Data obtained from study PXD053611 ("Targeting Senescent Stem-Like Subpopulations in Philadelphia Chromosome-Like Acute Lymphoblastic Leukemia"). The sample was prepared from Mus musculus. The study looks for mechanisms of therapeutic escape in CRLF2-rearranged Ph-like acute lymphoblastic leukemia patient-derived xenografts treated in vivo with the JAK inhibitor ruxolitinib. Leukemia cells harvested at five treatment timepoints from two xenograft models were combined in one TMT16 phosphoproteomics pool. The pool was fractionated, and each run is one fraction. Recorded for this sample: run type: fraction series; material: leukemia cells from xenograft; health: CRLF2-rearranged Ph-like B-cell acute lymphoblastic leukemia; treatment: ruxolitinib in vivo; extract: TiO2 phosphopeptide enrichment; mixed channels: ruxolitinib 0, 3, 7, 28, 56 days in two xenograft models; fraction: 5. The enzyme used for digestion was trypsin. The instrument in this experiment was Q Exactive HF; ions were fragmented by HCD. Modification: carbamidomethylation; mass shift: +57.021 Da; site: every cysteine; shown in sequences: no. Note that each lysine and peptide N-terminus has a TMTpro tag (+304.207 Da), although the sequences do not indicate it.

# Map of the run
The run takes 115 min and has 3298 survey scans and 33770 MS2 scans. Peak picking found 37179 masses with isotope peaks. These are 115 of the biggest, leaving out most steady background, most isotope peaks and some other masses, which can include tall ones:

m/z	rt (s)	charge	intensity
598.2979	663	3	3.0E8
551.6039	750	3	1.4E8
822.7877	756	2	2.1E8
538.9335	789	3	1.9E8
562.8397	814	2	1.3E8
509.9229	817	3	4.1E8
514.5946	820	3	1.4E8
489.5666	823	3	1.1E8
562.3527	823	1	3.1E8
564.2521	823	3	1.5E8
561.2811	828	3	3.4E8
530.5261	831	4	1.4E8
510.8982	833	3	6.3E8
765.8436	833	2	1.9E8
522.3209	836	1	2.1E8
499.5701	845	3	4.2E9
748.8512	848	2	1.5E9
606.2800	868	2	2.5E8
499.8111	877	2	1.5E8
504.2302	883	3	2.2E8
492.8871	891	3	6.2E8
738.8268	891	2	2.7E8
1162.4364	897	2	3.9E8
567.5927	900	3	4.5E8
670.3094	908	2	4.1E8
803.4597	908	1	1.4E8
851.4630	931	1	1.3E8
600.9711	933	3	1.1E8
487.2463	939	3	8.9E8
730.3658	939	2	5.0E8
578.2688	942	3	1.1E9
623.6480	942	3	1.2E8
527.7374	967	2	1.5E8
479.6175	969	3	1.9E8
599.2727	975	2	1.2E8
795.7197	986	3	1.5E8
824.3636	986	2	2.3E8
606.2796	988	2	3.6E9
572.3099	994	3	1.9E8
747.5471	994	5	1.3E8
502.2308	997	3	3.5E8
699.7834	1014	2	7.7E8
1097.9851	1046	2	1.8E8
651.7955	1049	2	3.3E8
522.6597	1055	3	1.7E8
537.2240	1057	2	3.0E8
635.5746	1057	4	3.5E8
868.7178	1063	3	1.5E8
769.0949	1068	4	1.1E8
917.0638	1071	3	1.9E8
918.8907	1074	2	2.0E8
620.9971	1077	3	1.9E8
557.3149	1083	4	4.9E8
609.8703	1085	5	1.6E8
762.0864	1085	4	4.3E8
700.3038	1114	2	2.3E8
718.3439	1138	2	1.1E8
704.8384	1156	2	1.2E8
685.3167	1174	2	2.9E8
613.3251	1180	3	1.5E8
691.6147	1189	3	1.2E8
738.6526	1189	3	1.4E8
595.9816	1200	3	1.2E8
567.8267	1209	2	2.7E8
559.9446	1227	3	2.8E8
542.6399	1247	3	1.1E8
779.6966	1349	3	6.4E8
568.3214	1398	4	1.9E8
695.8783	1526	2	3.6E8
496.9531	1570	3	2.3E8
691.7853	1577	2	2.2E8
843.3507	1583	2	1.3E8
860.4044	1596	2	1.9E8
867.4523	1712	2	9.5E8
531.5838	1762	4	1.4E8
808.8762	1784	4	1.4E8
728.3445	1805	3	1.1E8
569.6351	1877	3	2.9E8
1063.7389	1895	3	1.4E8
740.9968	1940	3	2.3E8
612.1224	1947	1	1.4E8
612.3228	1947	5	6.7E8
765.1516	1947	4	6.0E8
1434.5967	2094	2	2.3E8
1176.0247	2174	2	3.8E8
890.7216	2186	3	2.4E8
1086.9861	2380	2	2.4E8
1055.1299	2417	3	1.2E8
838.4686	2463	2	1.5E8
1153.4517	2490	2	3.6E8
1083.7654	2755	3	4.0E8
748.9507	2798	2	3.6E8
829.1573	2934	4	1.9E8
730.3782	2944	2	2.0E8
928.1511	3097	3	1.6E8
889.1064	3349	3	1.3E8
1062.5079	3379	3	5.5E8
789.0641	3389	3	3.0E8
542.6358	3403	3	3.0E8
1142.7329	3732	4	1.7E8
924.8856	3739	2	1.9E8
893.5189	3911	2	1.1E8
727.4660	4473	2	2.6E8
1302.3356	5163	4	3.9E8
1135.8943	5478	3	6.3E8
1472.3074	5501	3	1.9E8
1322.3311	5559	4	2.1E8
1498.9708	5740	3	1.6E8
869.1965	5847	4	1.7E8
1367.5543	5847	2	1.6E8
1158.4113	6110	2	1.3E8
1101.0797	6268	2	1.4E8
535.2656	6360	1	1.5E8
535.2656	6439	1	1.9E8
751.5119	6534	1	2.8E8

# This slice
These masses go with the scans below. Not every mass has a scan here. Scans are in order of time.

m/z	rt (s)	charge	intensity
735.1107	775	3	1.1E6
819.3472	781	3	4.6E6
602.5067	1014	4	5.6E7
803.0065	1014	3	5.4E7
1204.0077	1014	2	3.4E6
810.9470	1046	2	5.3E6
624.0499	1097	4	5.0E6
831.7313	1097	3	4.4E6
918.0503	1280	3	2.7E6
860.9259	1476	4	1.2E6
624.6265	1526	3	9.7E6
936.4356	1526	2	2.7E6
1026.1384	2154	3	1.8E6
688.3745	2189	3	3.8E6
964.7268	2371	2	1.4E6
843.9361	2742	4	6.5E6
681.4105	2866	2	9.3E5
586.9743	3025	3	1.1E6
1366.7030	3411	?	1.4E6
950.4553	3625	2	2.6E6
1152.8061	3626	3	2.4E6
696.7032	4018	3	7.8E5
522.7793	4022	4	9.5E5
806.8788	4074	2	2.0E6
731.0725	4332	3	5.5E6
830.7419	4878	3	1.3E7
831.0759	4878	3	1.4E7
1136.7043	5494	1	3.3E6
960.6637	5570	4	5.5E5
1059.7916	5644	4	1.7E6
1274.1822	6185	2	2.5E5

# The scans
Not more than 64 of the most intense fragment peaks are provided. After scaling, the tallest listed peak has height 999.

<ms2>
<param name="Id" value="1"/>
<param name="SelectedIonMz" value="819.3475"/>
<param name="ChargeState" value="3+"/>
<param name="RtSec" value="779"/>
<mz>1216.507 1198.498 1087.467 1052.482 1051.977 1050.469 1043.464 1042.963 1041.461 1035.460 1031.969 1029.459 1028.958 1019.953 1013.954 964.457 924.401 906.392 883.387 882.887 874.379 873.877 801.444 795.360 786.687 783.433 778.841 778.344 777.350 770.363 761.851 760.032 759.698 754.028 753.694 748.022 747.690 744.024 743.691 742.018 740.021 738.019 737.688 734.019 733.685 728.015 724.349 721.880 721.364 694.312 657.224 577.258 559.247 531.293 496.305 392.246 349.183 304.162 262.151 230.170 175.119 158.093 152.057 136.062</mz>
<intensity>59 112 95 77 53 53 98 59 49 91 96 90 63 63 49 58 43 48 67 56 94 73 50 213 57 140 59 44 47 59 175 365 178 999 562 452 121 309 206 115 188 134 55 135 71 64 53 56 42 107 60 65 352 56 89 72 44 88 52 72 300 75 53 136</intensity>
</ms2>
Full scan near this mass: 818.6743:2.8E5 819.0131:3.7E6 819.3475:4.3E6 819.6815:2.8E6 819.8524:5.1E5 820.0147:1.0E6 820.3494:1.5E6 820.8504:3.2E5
Proposed peptide: SS(+79.97)SRGGS(+79.97)REYETGGGSSSSR at M+1 (prob. 0.50) or SSS(+79.97)RGGS(+79.97)REYETGGGSSSSR at M+1 (prob. 0.35) or SS(+79.97)S(+79.97)RGGSREYETGGGSSSSR at M+1 (prob. 0.10)
Matched peaks under the best match:
- y1, 175.12
- y2, 262.15
- y3, 349.18
- y8, 694.31
- y9, 795.36
- y10, 924.40
- y11, 1087.47
- y12, 1216.51
- b1, 392.25
- b2, 559.25
- y1-NH3, 158.09
- y9-H2O, 777.35
- y10-H2O, 906.39
- y12-H2O, 1198.50

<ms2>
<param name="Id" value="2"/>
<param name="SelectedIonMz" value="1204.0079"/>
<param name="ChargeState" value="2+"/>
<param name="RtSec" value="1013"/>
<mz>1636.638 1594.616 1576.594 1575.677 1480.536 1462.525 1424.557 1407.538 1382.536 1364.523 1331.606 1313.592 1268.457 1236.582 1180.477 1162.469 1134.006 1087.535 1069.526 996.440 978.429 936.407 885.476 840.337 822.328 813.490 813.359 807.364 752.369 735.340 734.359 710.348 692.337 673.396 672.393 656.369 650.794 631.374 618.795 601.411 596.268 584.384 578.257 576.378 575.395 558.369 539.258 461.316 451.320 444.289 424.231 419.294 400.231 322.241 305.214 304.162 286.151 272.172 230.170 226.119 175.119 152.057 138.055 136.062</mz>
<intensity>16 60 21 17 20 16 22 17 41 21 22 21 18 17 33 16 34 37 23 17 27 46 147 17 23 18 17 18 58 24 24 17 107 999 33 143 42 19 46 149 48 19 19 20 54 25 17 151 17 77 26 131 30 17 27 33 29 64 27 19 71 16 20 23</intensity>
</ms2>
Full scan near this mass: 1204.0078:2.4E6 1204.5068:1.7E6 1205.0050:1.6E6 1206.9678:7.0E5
Proposed peptide: RPDPDS(+79.97)DEDEDYERER (prob. 0.99)
Matched peaks:
- y1, 175.12
- y2, 304.16
- y5, 752.37
- y7, 996.44
- b1, 461.32
- b2, 558.37
- b3, 673.40
- b5, 885.48
- y2-H2O, 286.15
- y5-H2O, 734.36
- y5-NH3, 735.34
- y7-H2O, 978.43
- y11-H3PO4, 1424.56
- y13-H3PO4, 1636.64
- b3-NH3, 656.37
- b7-H3PO4, 1069.53
- b9-H3PO4, 1313.59
- internal YERE, 578.26
- cleaved tag, 305.21

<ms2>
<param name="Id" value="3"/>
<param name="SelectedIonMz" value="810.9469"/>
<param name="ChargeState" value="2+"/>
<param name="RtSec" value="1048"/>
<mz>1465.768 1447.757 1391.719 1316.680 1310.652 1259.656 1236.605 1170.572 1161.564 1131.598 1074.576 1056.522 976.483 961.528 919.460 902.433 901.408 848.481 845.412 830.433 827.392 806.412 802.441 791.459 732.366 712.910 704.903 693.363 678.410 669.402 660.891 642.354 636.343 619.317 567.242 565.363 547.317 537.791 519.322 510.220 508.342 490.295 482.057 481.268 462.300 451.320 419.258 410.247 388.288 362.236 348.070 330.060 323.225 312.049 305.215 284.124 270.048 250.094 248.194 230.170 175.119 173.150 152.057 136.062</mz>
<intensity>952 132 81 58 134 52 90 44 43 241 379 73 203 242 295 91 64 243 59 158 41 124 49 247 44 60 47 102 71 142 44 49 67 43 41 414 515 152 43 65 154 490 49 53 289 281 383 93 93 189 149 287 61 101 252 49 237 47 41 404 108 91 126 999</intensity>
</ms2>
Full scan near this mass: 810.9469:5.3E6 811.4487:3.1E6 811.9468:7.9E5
Proposed peptide: GGAGP(+15.99)P(+15.99)GPEGGK (prob. 0.90)
Matched peaks:
- y1, 451.32
- y2, 508.34
- y3, 565.36
- y5, 791.46
- y6, 848.48
- y7, 961.53
- y7++, 481.27
- y8, 1074.58
- y8++, 537.79
- y9, 1131.60
- y11, 1259.66
- b1, 362.24
- b2, 419.26
- b3, 490.30
- b4, 547.32
- b7, 830.43
- b9, 1056.52
- b11, 1170.57
- b5-H2O, 642.35
- a3, 462.30
- a4, 519.32
- prec-NH3++, 802.44
- internal GP(+15.99)P(+15.99), 284.12
- internal P(+15.99)P(+15.99)GPE, 510.22
- internal P(+15.99)P(+15.99)GPEG, 567.24
- cleaved tag, 305.22

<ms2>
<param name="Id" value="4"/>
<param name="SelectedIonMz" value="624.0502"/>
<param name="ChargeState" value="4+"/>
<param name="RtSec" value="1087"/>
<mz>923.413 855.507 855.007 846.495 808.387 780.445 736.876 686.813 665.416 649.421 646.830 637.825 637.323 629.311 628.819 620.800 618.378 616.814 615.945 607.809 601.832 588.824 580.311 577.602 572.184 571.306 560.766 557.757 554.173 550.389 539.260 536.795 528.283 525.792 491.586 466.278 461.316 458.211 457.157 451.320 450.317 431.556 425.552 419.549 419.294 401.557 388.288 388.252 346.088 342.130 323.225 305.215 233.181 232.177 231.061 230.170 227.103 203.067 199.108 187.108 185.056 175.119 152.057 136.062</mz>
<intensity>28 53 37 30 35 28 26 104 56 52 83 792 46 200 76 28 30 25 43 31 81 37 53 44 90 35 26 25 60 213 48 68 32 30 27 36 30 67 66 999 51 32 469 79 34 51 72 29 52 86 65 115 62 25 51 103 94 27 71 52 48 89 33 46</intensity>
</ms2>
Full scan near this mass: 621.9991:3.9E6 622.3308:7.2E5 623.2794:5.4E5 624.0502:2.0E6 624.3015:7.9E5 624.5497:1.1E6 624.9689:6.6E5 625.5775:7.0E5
Proposed peptide: RES(+79.97)RQESDPEDDDVK (prob. 0.90) or RESRQES(+79.97)DPEDDDVK (prob. 0.10)
Matched peaks under the best match:
- y1, 451.32
- y2, 550.39
- y3, 665.42
- y4, 780.45
- b1, 461.32
- b8++, 686.81
- b8+++, 458.21
- b6-H3PO4++, 536.80
- b7-H3PO4++, 580.31
- b8-H3PO4++, 637.83
- b11-H3PO4++, 808.39
- b13-H3PO4++, 923.41
- internal SD-H2O, 185.06
- internal PE-CO, 199.11
- internal SD, 203.07
- internal PE, 227.10
- internal DD, 231.06
- internal DPE, 342.13
- internal DDD, 346.09
- internal DPED, 457.16
- internal PEDDD, 572.18
- cleaved tag, 305.22

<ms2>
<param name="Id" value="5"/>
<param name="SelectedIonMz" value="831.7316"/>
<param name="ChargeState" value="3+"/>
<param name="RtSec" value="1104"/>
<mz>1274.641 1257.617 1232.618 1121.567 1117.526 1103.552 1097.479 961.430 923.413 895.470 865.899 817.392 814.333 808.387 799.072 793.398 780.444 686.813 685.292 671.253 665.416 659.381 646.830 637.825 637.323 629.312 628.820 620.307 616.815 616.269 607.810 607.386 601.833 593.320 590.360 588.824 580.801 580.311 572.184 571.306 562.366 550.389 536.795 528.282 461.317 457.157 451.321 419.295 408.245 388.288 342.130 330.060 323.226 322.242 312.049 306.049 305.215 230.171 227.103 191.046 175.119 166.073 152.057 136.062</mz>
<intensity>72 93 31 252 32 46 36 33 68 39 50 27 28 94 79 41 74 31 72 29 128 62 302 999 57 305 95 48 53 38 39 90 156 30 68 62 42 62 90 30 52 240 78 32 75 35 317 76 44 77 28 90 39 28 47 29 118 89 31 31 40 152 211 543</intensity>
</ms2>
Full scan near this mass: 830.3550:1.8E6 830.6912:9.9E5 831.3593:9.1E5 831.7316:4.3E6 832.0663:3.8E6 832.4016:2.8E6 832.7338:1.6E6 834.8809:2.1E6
Same neutral mass as scan 4, at another charge and at about the same time. The peaks in common include scan 4's b1, b8++, y1, y2, y3 and y4.
Proposed peptide: RES(+79.97)RQESDPEDDDVK (prob. 0.99)
Matched peaks:
- y1, 451.32
- y2, 550.39
- y3, 665.42
- y4, 780.44
- y5, 895.47
- y7, 1121.57
- b1, 461.32
- b2, 590.36
- b8++, 686.81
- y7-H2O, 1103.55
- b3-H3PO4, 659.38
- b4-H3PO4++, 408.25
- b6-H3PO4++, 536.80
- b7-H3PO4++, 580.31
- b8-H3PO4, 1274.64
- b8-H3PO4++, 637.83
- b11-H3PO4++, 808.39
- b12-H3PO4++, 865.90
- b13-H3PO4++, 923.41
- a2, 562.37
- prec-H3PO4+++, 799.07
- internal PE, 227.10
- internal DPE, 342.13
- internal DPED, 457.16
- internal PEDDD, 572.18
- internal PEDDDV, 671.25
- cleaved tag, 305.22

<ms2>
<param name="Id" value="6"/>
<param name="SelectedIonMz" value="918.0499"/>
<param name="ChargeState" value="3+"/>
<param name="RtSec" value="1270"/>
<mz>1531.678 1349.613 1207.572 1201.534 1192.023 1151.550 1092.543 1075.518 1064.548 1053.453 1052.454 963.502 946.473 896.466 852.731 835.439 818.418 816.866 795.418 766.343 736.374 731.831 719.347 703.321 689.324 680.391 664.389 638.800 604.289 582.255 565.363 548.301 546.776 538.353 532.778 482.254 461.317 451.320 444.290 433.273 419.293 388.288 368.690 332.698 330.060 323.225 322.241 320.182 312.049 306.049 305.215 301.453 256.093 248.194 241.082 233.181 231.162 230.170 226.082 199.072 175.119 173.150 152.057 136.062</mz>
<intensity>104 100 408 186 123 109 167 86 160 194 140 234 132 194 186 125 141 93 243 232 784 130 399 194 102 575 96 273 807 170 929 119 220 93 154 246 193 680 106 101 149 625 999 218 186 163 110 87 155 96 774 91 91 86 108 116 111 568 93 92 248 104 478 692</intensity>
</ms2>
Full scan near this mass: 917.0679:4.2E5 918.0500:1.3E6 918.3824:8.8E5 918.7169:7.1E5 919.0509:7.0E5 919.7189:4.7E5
Proposed peptide: RCDVQEDS(+79.97)EGS(+79.97)ETDDNK (prob. 0.90) or RCDVQEDS(+79.97)EGSET(+79.97)DDNK (prob. 0.05)
Matched peaks under the best match:
- y1, 451.32
- y2, 565.36
- y3, 680.39
- y4, 795.42
- y5, 896.47
- b1, 461.32
- b1++, 231.16
- b3, 736.37
- b3++, 368.69
- b4, 835.44
- b5, 963.50
- b5++, 482.25
- b6, 1092.54
- b6++, 546.78
- b7, 1207.57
- b7++, 604.29
- y8-H3PO4, 1151.55
- b3-NH3, 719.35
- b4-NH3, 818.42
- b5-NH3, 946.47
- b6-NH3, 1075.52
- b8-H3PO4++, 638.80
- b9-H3PO4++, 703.32
- b10-H3PO4++, 731.83
- a6, 1064.55
- cleaved tag, 305.22

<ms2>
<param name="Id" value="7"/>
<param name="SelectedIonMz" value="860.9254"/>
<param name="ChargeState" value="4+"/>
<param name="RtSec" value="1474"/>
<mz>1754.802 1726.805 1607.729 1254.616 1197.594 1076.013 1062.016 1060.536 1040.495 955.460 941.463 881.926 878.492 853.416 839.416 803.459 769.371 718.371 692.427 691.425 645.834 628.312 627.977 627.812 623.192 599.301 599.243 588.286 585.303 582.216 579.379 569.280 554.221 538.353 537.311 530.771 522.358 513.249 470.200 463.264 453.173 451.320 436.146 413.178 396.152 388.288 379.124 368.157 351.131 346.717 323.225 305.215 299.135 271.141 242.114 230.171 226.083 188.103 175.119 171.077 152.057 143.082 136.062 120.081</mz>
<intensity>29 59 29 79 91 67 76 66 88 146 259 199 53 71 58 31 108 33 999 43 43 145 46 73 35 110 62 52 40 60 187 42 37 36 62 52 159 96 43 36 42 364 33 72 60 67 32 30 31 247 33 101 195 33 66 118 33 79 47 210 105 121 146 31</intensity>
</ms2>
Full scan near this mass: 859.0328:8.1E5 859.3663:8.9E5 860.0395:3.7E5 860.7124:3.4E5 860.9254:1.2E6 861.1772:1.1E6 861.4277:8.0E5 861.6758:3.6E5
Proposed peptide: GGP(+15.99)GERGEHGP(+15.99)P(+15.99)GPAGFP(+15.99)GAP(+15.99)GQNGEP(+15.99)GAK (prob. 0.65)
Matched peaks:
- y1, 451.32
- y2, 522.36
- y3, 579.38
- y4, 692.43
- y4++, 346.72
- y6, 878.49
- y10++, 645.83
- b5, 718.37
- b8, 1060.54
- b8++, 530.77
- b9, 1197.59
- b9++, 599.30
- b10, 1254.62
- b10++, 627.81
- b13++, 769.37
- b13+++, 513.25
- b15++, 853.42
- b15+++, 569.28
- b16++, 881.93
- b16+++, 588.29
- b17++, 955.46
- b19++, 1040.50
- b20++, 1076.01
- y5-H2O, 803.46
- internal GP(+15.99)-CO, 143.08
- internal GP(+15.99), 171.08
- internal P(+15.99)GA, 242.11
- internal P(+15.99)GQ, 299.14
- internal P(+15.99)GQN, 413.18
- internal P(+15.99)GQNG, 470.20
- internal P(+15.99)GQNGE, 599.24
- imm. F, 120.08
- cleaved tag, 305.22

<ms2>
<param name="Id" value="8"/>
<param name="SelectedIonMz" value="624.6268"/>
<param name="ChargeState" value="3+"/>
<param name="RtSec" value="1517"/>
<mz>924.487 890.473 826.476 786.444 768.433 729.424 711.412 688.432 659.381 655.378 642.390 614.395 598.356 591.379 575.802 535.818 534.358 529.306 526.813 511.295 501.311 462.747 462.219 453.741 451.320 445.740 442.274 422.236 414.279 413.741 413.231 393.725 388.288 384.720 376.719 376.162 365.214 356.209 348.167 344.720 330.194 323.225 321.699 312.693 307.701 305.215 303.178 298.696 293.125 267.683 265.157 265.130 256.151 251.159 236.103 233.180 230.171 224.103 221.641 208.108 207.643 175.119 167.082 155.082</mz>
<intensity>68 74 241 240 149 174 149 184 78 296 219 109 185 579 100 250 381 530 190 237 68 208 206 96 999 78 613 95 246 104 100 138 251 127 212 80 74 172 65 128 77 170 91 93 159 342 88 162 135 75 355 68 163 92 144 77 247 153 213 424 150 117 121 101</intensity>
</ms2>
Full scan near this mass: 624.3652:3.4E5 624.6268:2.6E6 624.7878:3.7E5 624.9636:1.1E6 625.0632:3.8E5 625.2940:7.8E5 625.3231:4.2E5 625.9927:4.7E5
Proposed peptide: HSLSGS(+79.97)S(+79.97)PGM(+15.99)K (prob. 0.98)
Matched peaks:
- y1, 451.32
- y2, 598.36
- y3, 655.38
- y4++, 376.72
- b1, 442.27
- b1++, 221.64
- b2, 529.31
- b2++, 265.16
- b3, 642.39
- b3++, 321.70
- b4, 729.42
- b4++, 365.21
- b5, 786.44
- b5++, 393.73
- y2-CH4SO, 534.36
- y3-CH4SO, 591.38
- y4-CH4SO, 688.43
- y4-CH4SO++, 344.72
- b2-H2O, 511.30
- b2-H2O++, 256.15
- b3-H2O++, 312.69
- b4-H2O, 711.41
- b4-H2O++, 356.21
- b5-H2O, 768.43
- b5-H2O++, 384.72
- a1, 414.28
- a2, 501.31
- a3, 614.40
- internal PG, 155.08
- cleaved tag, 305.22

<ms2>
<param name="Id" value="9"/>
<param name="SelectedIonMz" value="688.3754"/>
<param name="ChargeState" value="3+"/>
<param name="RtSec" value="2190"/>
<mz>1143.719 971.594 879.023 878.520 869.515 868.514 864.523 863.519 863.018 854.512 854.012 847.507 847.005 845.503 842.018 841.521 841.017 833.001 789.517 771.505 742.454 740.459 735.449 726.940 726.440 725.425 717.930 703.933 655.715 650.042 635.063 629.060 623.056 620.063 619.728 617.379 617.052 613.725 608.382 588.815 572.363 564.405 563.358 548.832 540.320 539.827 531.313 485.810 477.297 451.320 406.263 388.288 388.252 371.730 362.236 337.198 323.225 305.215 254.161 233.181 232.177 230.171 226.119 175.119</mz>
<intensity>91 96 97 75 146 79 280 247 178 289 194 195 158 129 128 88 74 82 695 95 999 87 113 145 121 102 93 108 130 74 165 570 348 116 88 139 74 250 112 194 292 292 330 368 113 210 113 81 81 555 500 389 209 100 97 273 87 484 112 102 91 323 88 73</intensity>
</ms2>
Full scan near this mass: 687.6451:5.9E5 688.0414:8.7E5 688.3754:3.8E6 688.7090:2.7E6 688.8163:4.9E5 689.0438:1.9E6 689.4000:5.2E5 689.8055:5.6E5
Proposed peptide: TPRT(+79.97)PRT(+79.97)PQLK (prob. 0.65) or T(+79.97)PRTPRT(+79.97)PQLK (prob. 0.30)
Matched peaks under the best match:
- y1, 451.32
- y2, 564.41
- y4, 789.52
- b1, 406.26
- y4-H2O, 771.51
- y7-H3PO4++, 563.36
- b4-H3PO4, 742.45
- b4-H3PO4++, 371.73
- b7-H3PO4++, 588.82
- prec-H3PO4+++, 655.72
- cleaved tag, 305.22

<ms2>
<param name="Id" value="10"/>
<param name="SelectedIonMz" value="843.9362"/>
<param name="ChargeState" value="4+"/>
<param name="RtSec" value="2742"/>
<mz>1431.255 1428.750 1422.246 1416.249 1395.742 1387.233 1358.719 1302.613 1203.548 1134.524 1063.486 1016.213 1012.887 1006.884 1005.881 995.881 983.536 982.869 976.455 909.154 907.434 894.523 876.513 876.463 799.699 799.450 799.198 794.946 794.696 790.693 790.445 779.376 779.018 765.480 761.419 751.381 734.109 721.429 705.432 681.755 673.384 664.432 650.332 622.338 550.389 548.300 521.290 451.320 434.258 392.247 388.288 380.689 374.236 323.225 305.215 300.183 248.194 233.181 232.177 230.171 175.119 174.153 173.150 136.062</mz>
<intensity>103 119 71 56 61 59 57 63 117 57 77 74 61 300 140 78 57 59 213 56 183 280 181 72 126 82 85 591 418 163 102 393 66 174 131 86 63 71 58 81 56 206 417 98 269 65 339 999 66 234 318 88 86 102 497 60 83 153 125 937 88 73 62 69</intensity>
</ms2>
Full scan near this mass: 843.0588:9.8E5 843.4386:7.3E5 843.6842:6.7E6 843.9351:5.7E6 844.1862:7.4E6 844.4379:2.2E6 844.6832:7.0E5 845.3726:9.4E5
Proposed peptide: SEEEQS(+79.97)SAS(+79.97)VKKDETNVK at M+1 (prob. 0.60) or SEEEQSS(+79.97)AS(+79.97)VKKDETNVK at M+1 (prob. 0.40)
Matched peaks under the best match:
- y1, 451.32
- y2, 550.39
- y3, 664.43
- y4, 765.48
- y5, 894.52
- y7++, 721.43
- b1, 392.25
- b2, 521.29
- b3, 650.33
- b4, 779.38
- b5, 907.43
- y4-H2O++, 374.24
- y5-H2O, 876.51
- b6-H3PO4, 976.46
- b7-H3PO4, 1063.49
- b8-H3PO4, 1134.52
- a3, 622.34
- a4, 751.38
- cleaved tag, 305.22

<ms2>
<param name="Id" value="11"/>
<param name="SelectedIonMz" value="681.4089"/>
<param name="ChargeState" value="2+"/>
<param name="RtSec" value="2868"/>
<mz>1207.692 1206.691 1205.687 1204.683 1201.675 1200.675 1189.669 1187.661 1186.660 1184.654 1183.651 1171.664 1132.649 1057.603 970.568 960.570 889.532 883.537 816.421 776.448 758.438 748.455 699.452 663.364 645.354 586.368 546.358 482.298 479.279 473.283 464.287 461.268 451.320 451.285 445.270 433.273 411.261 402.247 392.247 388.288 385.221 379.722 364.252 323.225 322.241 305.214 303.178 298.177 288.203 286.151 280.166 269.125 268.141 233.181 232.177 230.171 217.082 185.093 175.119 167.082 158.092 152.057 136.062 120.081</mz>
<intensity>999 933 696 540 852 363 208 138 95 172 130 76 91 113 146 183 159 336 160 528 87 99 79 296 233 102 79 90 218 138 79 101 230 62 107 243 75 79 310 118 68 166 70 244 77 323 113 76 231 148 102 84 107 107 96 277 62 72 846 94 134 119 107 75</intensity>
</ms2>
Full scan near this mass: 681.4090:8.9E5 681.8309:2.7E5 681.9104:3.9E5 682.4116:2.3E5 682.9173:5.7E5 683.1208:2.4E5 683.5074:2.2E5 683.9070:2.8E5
Proposed peptide: SSPSILAVQR (prob. 0.99)
Matched peaks:
- y1, 175.12
- y2, 303.18
- y3, 402.25
- y4, 473.28
- y5, 586.37
- y6, 699.45
- y8, 883.54
- y9, 970.57
- b1, 392.25
- b2, 479.28
- b4, 663.36
- b5, 776.45
- b6, 889.53
- b7, 960.57
- y1-NH3, 158.09
- y2-NH3, 286.15
- y3-NH3, 385.22
- b2-H2O, 461.27
- b4-H2O, 645.35
- b5-H2O, 758.44
- a1, 364.25
- a2, 451.29
- a5, 748.46
- internal PSI-H2O, 280.17
- internal PSI, 298.18
- internal PSIL, 411.26
- internal PSILA, 482.30
- cleaved tag, 305.21

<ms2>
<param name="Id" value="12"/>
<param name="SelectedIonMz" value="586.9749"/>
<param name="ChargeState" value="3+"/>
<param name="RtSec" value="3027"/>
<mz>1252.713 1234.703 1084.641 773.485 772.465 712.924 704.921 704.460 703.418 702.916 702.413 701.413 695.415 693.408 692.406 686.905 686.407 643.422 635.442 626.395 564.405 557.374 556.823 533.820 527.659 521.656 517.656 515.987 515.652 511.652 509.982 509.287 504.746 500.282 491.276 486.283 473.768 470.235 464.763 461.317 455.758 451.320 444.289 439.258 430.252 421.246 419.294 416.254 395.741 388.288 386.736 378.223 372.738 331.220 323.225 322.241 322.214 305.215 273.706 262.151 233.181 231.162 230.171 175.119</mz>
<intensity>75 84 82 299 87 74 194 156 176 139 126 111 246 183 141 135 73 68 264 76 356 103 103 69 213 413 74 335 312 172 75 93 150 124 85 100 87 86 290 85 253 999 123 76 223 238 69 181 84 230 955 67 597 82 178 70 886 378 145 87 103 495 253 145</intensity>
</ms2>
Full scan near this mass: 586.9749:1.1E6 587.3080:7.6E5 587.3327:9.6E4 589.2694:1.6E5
Proposed peptide: RLS(+79.97)ESS(+79.97)ALK (prob. 0.65) or RLS(+79.97)ES(+79.97)SALK (prob. 0.25) or RLSES(+79.97)S(+79.97)ALK (prob. 0.10)
Matched peaks under the best match:
- y1, 451.32
- y2, 564.41
- y3, 635.44
- b1, 461.32
- b1++, 231.16
- y4-H3PO4, 704.46
- b2-NH3, 557.37
- b3-H3PO4, 643.42
- b3-H3PO4++, 322.21
- b4-H3PO4, 772.47
- b4-H3PO4++, 386.74
- b5-H3PO4++, 430.25
- b5-H2O++, 470.24
- cleaved tag, 305.22

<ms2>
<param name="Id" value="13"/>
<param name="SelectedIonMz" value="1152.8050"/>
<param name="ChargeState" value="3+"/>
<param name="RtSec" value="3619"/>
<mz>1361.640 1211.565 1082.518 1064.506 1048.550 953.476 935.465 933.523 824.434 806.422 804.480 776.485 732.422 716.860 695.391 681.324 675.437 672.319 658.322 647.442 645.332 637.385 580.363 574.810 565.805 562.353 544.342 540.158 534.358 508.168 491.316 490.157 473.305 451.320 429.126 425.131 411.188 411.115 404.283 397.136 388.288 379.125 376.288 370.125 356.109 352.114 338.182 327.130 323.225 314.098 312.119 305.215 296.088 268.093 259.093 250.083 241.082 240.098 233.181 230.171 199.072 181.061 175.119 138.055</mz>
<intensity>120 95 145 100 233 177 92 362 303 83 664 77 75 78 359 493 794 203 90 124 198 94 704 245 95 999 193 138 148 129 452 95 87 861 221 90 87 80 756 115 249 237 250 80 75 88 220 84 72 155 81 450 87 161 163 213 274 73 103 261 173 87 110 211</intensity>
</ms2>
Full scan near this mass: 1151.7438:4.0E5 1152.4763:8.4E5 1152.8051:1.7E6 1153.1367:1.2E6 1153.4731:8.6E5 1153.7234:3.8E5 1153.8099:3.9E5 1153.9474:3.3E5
Proposed peptide: VSALEEDM(+15.99)DDVES(+79.97)S(+79.97)EEEEEEDEK (prob. 0.99)
Matched peaks:
- y1, 451.32
- y2, 580.36
- y3, 695.39
- y4, 824.43
- y5, 953.48
- y6, 1082.52
- y7, 1211.57
- b1, 404.28
- b2, 491.32
- b3, 562.35
- b4, 675.44
- b5, 804.48
- b6, 933.52
- b7, 1048.55
- y4-H2O, 806.42
- y5-H2O, 935.47
- y6-H2O, 1064.51
- b2-H2O, 473.31
- b3-H2O, 544.34
- b10-CH4SO, 1361.64
- a1, 376.29
- a3, 534.36
- a4, 647.44
- a5, 776.49
- internal EE-H2O, 241.08
- internal EE, 259.09
- cleaved tag, 305.22

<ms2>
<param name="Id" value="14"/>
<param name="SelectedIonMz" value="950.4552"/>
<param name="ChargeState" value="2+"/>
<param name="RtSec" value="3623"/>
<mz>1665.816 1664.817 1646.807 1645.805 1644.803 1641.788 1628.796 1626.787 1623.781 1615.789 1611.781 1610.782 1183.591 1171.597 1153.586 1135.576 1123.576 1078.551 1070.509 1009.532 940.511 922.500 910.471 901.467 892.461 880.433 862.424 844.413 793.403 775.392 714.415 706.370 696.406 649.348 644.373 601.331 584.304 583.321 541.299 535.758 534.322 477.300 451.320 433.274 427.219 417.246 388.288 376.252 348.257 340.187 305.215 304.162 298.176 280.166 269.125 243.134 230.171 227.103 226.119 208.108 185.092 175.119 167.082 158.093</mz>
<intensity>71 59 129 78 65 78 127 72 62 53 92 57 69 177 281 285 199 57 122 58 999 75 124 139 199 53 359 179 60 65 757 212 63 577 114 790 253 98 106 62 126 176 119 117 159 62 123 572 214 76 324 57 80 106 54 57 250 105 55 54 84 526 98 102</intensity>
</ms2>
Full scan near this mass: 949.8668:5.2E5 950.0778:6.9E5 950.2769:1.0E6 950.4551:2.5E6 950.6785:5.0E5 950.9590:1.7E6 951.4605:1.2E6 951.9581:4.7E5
Proposed peptide: ATGDGSS(+79.97)PELPSLER (prob. 0.99)
Matched peaks:
- y1, 175.12
- y2, 304.16
- y3, 417.25
- y5, 601.33
- y6, 714.42
- y8, 940.51
- b1, 376.25
- b2, 477.30
- b3, 534.32
- b4, 649.35
- b5, 706.37
- b6, 793.40
- y1-NH3, 158.09
- y5-H2O, 583.32
- y5-NH3, 584.30
- y6-H2O, 696.41
- y8-H2O, 922.50
- y9-H3PO4, 1009.53
- y11-H3PO4, 1153.59
- b6-H2O, 775.39
- b7-H3PO4, 862.42
- a1, 348.26
- prec-H3PO4++, 901.47
- internal PS-H2O, 167.08
- internal PS, 185.09
- internal PE, 227.10
- internal EL, 243.13
- internal LPS-H2O, 280.17
- internal LPS, 298.18
- internal PEL, 340.19
- internal ELPS, 427.22
- cleaved tag, 305.22

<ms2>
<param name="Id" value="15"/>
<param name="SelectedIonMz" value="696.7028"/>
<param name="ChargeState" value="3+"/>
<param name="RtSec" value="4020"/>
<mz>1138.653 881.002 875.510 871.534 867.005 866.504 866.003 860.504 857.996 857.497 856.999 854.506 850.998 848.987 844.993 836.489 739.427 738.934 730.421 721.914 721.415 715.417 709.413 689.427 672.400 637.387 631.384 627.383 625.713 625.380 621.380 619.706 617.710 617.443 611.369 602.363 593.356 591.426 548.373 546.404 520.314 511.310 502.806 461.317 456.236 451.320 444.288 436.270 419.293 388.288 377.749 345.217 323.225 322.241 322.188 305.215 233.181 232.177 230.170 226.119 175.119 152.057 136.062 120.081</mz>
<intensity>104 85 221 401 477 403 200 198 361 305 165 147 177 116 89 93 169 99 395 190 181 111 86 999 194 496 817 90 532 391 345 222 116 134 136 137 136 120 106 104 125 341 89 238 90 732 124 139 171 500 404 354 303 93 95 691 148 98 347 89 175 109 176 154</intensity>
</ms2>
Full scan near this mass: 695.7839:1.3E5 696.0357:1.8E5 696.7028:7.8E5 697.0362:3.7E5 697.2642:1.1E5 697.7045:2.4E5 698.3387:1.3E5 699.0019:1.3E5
Proposed peptide: RIDIS(+79.97)PS(+79.97)TFRK (prob. 0.50) or RIDIS(+79.97)PST(+79.97)FRK (prob. 0.50)
Matched peaks under the best match:
- y1, 451.32
- y3++, 377.75
- b1, 461.32
- b3, 689.43
- b3++, 345.22
- y6-H3PO4++, 511.31
- b3-NH3, 672.40
- b5-H3PO4, 871.53
- b5-H3PO4++, 436.27
- a2, 546.40
- imm. F, 120.08
- cleaved tag, 305.22

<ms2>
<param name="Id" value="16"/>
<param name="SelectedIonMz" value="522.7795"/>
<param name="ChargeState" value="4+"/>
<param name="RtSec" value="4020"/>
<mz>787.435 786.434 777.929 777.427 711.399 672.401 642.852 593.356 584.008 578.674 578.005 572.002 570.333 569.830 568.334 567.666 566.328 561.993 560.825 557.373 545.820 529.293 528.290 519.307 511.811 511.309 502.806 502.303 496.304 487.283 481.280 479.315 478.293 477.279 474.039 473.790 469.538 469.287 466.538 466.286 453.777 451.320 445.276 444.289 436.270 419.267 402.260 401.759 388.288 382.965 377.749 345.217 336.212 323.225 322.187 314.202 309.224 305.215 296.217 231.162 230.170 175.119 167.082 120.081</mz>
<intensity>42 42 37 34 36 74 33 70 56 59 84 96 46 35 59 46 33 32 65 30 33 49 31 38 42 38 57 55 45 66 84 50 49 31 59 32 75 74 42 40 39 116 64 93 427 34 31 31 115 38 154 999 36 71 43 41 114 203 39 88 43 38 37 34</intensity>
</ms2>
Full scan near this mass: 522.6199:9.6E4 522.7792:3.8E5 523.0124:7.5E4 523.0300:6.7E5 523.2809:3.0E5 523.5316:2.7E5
Proposed peptide: RIDIS(+79.97)PST(+79.97)FRK (prob. 0.90) or RIDIS(+79.97)PS(+79.97)TFRK (prob. 0.10)
Matched peaks under the best match:
- y1, 451.32
- y3++, 377.75
- b1++, 231.16
- b3++, 345.22
- b4++, 401.76
- y4-H3PO4++, 419.27
- y6-H3PO4++, 511.31
- b2-NH3, 557.37
- b3-NH3, 672.40
- b3-H2O++, 336.21
- b5-H3PO4++, 436.27
- imm. F, 120.08
- cleaved tag, 305.22
- b4++ 13C, 402.26
- y6-H3PO4++ 13C, 511.81

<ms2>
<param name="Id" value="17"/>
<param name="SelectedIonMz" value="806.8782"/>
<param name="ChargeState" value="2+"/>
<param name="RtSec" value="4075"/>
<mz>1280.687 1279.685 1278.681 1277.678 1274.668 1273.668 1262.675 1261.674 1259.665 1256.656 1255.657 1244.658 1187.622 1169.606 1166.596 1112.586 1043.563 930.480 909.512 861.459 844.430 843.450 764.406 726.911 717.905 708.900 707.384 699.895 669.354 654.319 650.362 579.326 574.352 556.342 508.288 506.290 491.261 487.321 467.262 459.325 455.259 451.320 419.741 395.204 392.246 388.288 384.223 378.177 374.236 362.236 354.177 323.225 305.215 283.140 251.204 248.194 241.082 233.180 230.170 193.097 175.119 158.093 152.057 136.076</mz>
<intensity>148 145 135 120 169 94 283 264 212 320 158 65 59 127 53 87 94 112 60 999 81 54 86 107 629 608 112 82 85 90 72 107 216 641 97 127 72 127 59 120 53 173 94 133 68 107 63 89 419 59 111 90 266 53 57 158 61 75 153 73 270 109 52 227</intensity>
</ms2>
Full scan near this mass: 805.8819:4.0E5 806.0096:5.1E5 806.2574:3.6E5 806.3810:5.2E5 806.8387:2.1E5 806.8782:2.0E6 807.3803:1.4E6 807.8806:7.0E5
Proposed peptide: S(+79.97)LS(+79.97)PGGAALGYR (prob. 0.99)
Matched peaks:
- y1, 175.12
- y3, 395.20
- y4, 508.29
- y5, 579.33
- y6, 650.36
- y7, 707.38
- y8, 764.41
- y9, 861.46
- y1-NH3, 158.09
- y3-NH3, 378.18
- y4-NH3, 491.26
- y9-NH3, 844.43
- y10-H3PO4, 930.48
- y11-H3PO4, 1043.56
- b2-H3PO4, 487.32
- b3-H3PO4, 654.32
- internal PGGA, 283.14
- internal PGGAA, 354.18
- internal PGGAAL, 467.26
- imm. Y, 136.08
- cleaved tag, 305.22

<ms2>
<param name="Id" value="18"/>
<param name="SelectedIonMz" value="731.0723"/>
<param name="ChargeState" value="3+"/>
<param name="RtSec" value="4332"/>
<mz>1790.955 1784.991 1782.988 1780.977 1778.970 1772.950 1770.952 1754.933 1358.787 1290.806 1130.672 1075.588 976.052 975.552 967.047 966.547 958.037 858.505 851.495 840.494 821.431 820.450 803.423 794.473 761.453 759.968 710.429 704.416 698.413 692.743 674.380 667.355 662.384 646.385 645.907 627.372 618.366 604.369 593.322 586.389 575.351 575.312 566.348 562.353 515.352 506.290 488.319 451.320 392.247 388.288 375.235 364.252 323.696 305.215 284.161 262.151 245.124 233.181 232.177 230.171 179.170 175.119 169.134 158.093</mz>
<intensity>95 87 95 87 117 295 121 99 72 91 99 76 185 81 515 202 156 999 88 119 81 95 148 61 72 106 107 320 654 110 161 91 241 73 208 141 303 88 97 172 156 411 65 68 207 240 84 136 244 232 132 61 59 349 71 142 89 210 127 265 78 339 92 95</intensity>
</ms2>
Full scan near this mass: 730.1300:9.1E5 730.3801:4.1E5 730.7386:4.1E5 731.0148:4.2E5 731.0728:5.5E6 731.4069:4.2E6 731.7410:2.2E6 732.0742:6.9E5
Proposed peptide: SNS(+79.97)VEKPVSSLLSR (prob. 0.99)
Matched peaks:
- y1, 175.12
- y2, 262.15
- y3, 375.24
- y4, 488.32
- y5, 575.35
- y6, 662.38
- y7, 761.45
- y8, 858.51
- y9, 1290.81
- y9++, 645.91
- y10++, 710.43
- y11++, 759.97
- b1, 392.25
- b2, 506.29
- b6++, 667.36
- y1-NH3, 158.09
- y2-NH3, 245.12
- y8-H2O, 840.49
- y12-H3PO4++, 794.47
- y13-H3PO4++, 851.50
- b3-H3PO4, 575.31
- b4-H3PO4, 674.38
- b5-H3PO4, 803.42
- b6-H3PO4++, 618.37
- a1, 364.25
- prec-H3PO4+++, 698.41
- internal PVS, 284.16
- internal EK, 562.35
- cleaved tag, 305.22

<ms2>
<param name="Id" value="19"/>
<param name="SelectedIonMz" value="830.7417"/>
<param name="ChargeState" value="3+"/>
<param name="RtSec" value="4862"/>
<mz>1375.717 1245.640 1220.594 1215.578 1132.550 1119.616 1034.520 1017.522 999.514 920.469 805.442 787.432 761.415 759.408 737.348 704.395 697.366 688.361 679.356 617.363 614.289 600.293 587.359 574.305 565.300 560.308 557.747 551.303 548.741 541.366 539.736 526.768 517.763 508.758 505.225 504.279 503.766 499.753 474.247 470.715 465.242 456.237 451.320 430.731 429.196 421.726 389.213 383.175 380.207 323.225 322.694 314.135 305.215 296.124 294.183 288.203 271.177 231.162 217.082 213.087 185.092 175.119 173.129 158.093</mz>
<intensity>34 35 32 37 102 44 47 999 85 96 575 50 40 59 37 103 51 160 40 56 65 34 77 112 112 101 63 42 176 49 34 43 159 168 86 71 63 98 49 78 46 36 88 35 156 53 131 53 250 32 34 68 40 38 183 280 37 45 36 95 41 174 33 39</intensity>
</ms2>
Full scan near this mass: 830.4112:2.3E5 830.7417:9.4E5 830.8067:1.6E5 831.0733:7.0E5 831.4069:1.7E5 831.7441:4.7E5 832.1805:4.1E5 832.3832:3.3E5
Proposed peptide: RGS(+79.97)GDTSSLIDPDTSLSELR (prob. 0.99)
Matched peaks:
- y1, 175.12
- y2, 288.20
- y4, 504.28
- y5, 617.36
- y6, 704.40
- y7, 805.44
- y8, 920.47
- y9, 1017.52
- y10, 1132.55
- y11, 1245.64
- b1++, 231.16
- b5++, 429.20
- b11++, 737.35
- y1-NH3, 158.09
- y2-NH3, 271.18
- y7-H2O, 787.43
- y9-H2O, 999.51
- b3-H3PO4, 587.36
- b3-H3PO4++, 294.18
- b4-H3PO4++, 322.69
- b5-H3PO4, 759.41
- b5-H3PO4++, 380.21
- b6-H3PO4++, 430.73
- b6-H2O++, 470.72
- b7-H3PO4++, 474.25
- b8-H3PO4, 1034.52
- b8-H3PO4++, 517.76
- b8-H2O++, 557.75
- b9-H3PO4++, 574.31
- b9-H2O++, 614.29
- b11-H3PO4, 1375.72
- b11-H3PO4++, 688.36
- internal DP-CO, 185.09
- internal DP, 213.09
- internal DT, 217.08
- internal PDT-H2O, 296.12
- internal PDT, 314.14
- cleaved tag, 305.22

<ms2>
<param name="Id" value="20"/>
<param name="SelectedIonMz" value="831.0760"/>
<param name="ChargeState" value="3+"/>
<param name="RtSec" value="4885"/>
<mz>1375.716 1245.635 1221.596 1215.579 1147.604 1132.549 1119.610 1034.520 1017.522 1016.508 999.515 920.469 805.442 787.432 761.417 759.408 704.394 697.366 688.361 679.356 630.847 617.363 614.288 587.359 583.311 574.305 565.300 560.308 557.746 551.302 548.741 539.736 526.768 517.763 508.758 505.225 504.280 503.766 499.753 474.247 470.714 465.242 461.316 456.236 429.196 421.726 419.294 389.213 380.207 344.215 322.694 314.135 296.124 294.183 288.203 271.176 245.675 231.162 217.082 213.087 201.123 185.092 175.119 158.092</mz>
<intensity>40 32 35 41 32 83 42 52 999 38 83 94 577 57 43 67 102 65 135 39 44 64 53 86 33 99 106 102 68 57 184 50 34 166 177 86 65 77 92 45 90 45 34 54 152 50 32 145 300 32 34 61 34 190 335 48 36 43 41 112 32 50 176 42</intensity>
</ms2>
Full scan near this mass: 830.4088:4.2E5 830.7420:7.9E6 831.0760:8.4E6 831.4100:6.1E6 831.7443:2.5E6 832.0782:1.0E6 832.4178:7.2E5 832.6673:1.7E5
Proposed peptide: RGS(+79.97)GDTSSLIDPDTSLSELR at M+1 (prob. 0.99)
Matched peaks:
- y1, 175.12
- y2, 288.20
- y4, 504.28
- y5, 617.36
- y6, 704.39
- y7, 805.44
- y8, 920.47
- y9, 1017.52
- y10, 1132.55
- y11, 1245.64
- b1, 461.32
- b1++, 231.16
- b5++, 429.20
- y1-NH3, 158.09
- y2-NH3, 271.18
- y7-H2O, 787.43
- y9-H2O, 999.52
- b3-H3PO4, 587.36
- b3-H3PO4++, 294.18
- b4-H3PO4++, 322.69
- b5-H3PO4, 759.41
- b5-H3PO4++, 380.21
- b6-H2O++, 470.71
- b7-H3PO4++, 474.25
- b8-H3PO4, 1034.52
- b8-H3PO4++, 517.76
- b8-H2O++, 557.75
- b9-H3PO4, 1147.60
- b9-H3PO4++, 574.31
- b9-H2O++, 614.29
- b10-H3PO4++, 630.85
- b11-H3PO4, 1375.72
- b11-H3PO4++, 688.36
- internal DP-CO, 185.09
- internal SL, 201.12
- internal DP, 213.09
- internal DT, 217.08
- internal PDT-H2O, 296.12
- internal PDT, 314.14

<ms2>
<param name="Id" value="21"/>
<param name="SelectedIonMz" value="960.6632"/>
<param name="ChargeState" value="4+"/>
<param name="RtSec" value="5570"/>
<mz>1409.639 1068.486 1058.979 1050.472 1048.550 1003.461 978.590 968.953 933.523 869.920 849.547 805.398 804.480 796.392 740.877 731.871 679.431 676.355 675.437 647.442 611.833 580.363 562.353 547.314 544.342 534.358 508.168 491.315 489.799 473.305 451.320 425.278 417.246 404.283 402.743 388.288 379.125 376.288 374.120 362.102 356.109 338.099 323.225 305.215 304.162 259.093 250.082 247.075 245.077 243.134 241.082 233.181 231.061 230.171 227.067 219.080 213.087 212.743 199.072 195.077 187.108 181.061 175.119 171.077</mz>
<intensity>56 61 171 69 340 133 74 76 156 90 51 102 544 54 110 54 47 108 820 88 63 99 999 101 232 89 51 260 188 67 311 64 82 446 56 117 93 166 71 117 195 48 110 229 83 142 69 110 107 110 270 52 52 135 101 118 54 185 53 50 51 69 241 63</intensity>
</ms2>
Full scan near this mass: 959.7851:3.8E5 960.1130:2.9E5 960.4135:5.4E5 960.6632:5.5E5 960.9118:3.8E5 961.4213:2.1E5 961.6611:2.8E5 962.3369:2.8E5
Proposed peptide: VSALEEDMDDVES(+79.97)S(+79.97)EEEEEEDEKLER at M+1 (prob. 0.99)
Matched peaks:
- y1, 175.12
- y2, 304.16
- y3, 417.25
- y4, 849.55
- y4++, 425.28
- y5, 978.59
- y5++, 489.80
- y6++, 547.31
- y7++, 611.83
- y8++, 676.36
- y9++, 740.88
- y10++, 805.40
- y11++, 869.92
- b1, 404.28
- b2, 491.32
- b3, 562.35
- b4, 675.44
- b5, 804.48
- b6, 933.52
- b7, 1048.55
- b10, 1409.64
- y9-H2O++, 731.87
- y10-H2O++, 796.39
- y13-H3PO4++, 968.95
- b2-H2O, 473.31
- b3-H2O, 544.34
- a1, 376.29
- a3, 534.36
- a4, 647.44
- internal DM-CO, 219.08
- internal ED-H2O, 227.07
- internal DD, 231.06
- internal EE-H2O, 241.08
- internal LE, 243.13
- internal ED, 245.08
- internal DM, 247.08
- internal EE, 259.09
- internal EED-H2O, 356.11
- internal DMD, 362.10
- internal EED, 374.12
- cleaved tag, 305.22

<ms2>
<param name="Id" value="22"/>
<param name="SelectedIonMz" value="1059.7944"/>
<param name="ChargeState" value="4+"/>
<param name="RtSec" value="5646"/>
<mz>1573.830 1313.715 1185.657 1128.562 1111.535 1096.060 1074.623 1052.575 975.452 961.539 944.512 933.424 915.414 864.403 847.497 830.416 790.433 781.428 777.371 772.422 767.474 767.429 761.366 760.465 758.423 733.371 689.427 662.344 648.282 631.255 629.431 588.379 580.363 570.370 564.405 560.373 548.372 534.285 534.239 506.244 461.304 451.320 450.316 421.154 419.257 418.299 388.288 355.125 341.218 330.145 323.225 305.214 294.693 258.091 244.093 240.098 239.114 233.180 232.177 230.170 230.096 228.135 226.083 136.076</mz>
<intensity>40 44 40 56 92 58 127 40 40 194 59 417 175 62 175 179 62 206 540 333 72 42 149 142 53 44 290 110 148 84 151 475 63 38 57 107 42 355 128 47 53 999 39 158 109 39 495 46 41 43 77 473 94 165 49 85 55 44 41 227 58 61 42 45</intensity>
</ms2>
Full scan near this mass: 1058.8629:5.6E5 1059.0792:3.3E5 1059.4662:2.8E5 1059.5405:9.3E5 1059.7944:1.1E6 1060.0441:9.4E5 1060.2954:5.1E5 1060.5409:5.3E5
Proposed peptide: NDQDSS(+79.97)PVKPCYLNILENEQQLNSATHK at M+1 (prob. 0.98)
Matched peaks:
- y1, 451.32
- y2, 588.38
- y2++, 294.69
- y3, 689.43
- y4, 760.47
- y5, 847.50
- y6, 961.54
- y7, 1074.62
- y11, 1573.83
- b1, 419.26
- b2, 534.29
- b3, 662.34
- b4, 777.37
- b5, 864.40
- b9++, 830.42
- y2-H2O, 570.37
- y6-NH3, 944.51
- y8-NH3, 1185.66
- y9-NH3, 1313.72
- b6-H3PO4, 933.42
- b9-H3PO4++, 781.43
- internal LN, 228.14
- internal PC-CO, 230.10
- internal TH, 239.11
- internal DQ, 244.09
- internal PC, 258.09
- internal LNI, 341.22
- internal PCY, 421.15
- internal PCYL, 534.24
- internal PVK, 629.43
- internal PCYLN, 648.28
- internal PCYLNI, 761.37
- imm. Y, 136.08
- cleaved tag, 305.21

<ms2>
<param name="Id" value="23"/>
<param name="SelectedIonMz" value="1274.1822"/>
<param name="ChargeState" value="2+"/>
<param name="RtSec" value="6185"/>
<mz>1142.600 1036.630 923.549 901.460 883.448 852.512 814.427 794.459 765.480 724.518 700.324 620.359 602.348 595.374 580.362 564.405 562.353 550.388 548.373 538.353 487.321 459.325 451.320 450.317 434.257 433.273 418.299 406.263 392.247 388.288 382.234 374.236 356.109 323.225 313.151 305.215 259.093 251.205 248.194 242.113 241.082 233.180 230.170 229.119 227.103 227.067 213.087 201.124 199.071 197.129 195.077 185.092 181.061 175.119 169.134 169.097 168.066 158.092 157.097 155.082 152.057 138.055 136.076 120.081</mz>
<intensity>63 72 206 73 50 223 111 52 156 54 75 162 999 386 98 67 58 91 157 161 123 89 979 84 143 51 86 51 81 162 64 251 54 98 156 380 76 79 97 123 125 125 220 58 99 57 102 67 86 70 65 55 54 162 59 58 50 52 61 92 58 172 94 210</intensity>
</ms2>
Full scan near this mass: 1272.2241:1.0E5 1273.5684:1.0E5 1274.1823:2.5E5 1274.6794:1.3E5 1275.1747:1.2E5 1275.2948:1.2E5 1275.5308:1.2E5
Proposed peptide: S(+79.97)IDPDSIQSALLASGLGSK (prob. 0.99)
Matched peaks:
- y1, 451.32
- y2, 538.35
- y3, 595.37
- y5, 765.48
- y6, 852.51
- y7, 923.55
- y8, 1036.63
- b3, 700.32
- b2-H3PO4, 487.32
- b3-H3PO4, 602.35
- b5-H3PO4, 814.43
- b6-H3PO4, 901.46
- b8-H3PO4, 1142.60
- internal DP-CO, 185.09
- internal SI, 201.12
- internal DP, 213.09
- internal ID, 229.12
- cleaved tag, 305.22

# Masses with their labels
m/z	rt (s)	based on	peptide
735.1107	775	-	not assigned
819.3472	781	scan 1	SS(+79.97)SRGGS(+79.97)REYETGGGSSSSR at M+1 (site uncertain)
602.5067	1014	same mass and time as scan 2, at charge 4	RPDPDS(+79.97)DEDEDYERER
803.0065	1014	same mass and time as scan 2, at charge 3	RPDPDS(+79.97)DEDEDYERER
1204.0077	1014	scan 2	RPDPDS(+79.97)DEDEDYERER
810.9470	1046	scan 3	GGAGP(+15.99)P(+15.99)GPEGGK
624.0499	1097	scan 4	RES(+79.97)RQESDPEDDDVK (site uncertain)
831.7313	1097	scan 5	RES(+79.97)RQESDPEDDDVK
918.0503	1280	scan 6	RCDVQEDS(+79.97)EGS(+79.97)ETDDNK (site uncertain)
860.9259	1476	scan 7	GGP(+15.99)GERGEHGP(+15.99)P(+15.99)GPAGFP(+15.99)GAP(+15.99)GQNGEP(+15.99)GAK (uncertain)
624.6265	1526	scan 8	HSLSGS(+79.97)S(+79.97)PGM(+15.99)K
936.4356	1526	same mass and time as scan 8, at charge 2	HSLSGS(+79.97)S(+79.97)PGM(+15.99)K
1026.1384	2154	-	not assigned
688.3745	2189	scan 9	TPRT(+79.97)PRT(+79.97)PQLK (site uncertain)
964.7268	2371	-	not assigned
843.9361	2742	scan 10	SEEEQS(+79.97)SAS(+79.97)VKKDETNVK at M+1 (site uncertain)
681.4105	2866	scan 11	SSPSILAVQR
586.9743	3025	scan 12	RLS(+79.97)ESS(+79.97)ALK (site uncertain)
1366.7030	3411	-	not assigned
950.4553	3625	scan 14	ATGDGSS(+79.97)PELPSLER
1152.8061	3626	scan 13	VSALEEDM(+15.99)DDVES(+79.97)S(+79.97)EEEEEEDEK
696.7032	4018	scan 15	RIDIS(+79.97)PS(+79.97)TFRK (site uncertain)
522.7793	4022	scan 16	RIDIS(+79.97)PST(+79.97)FRK (site uncertain)
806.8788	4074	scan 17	S(+79.97)LS(+79.97)PGGAALGYR
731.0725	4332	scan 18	SNS(+79.97)VEKPVSSLLSR
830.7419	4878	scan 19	RGS(+79.97)GDTSSLIDPDTSLSELR
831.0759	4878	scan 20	RGS(+79.97)GDTSSLIDPDTSLSELR at M+1
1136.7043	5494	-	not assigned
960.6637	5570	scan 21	VSALEEDMDDVES(+79.97)S(+79.97)EEEEEEDEKLER at M+1
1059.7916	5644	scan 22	NDQDSS(+79.97)PVKPCYLNILENEQQLNSATHK at M+1
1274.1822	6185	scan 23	S(+79.97)IDPDSIQSALLASGLGSK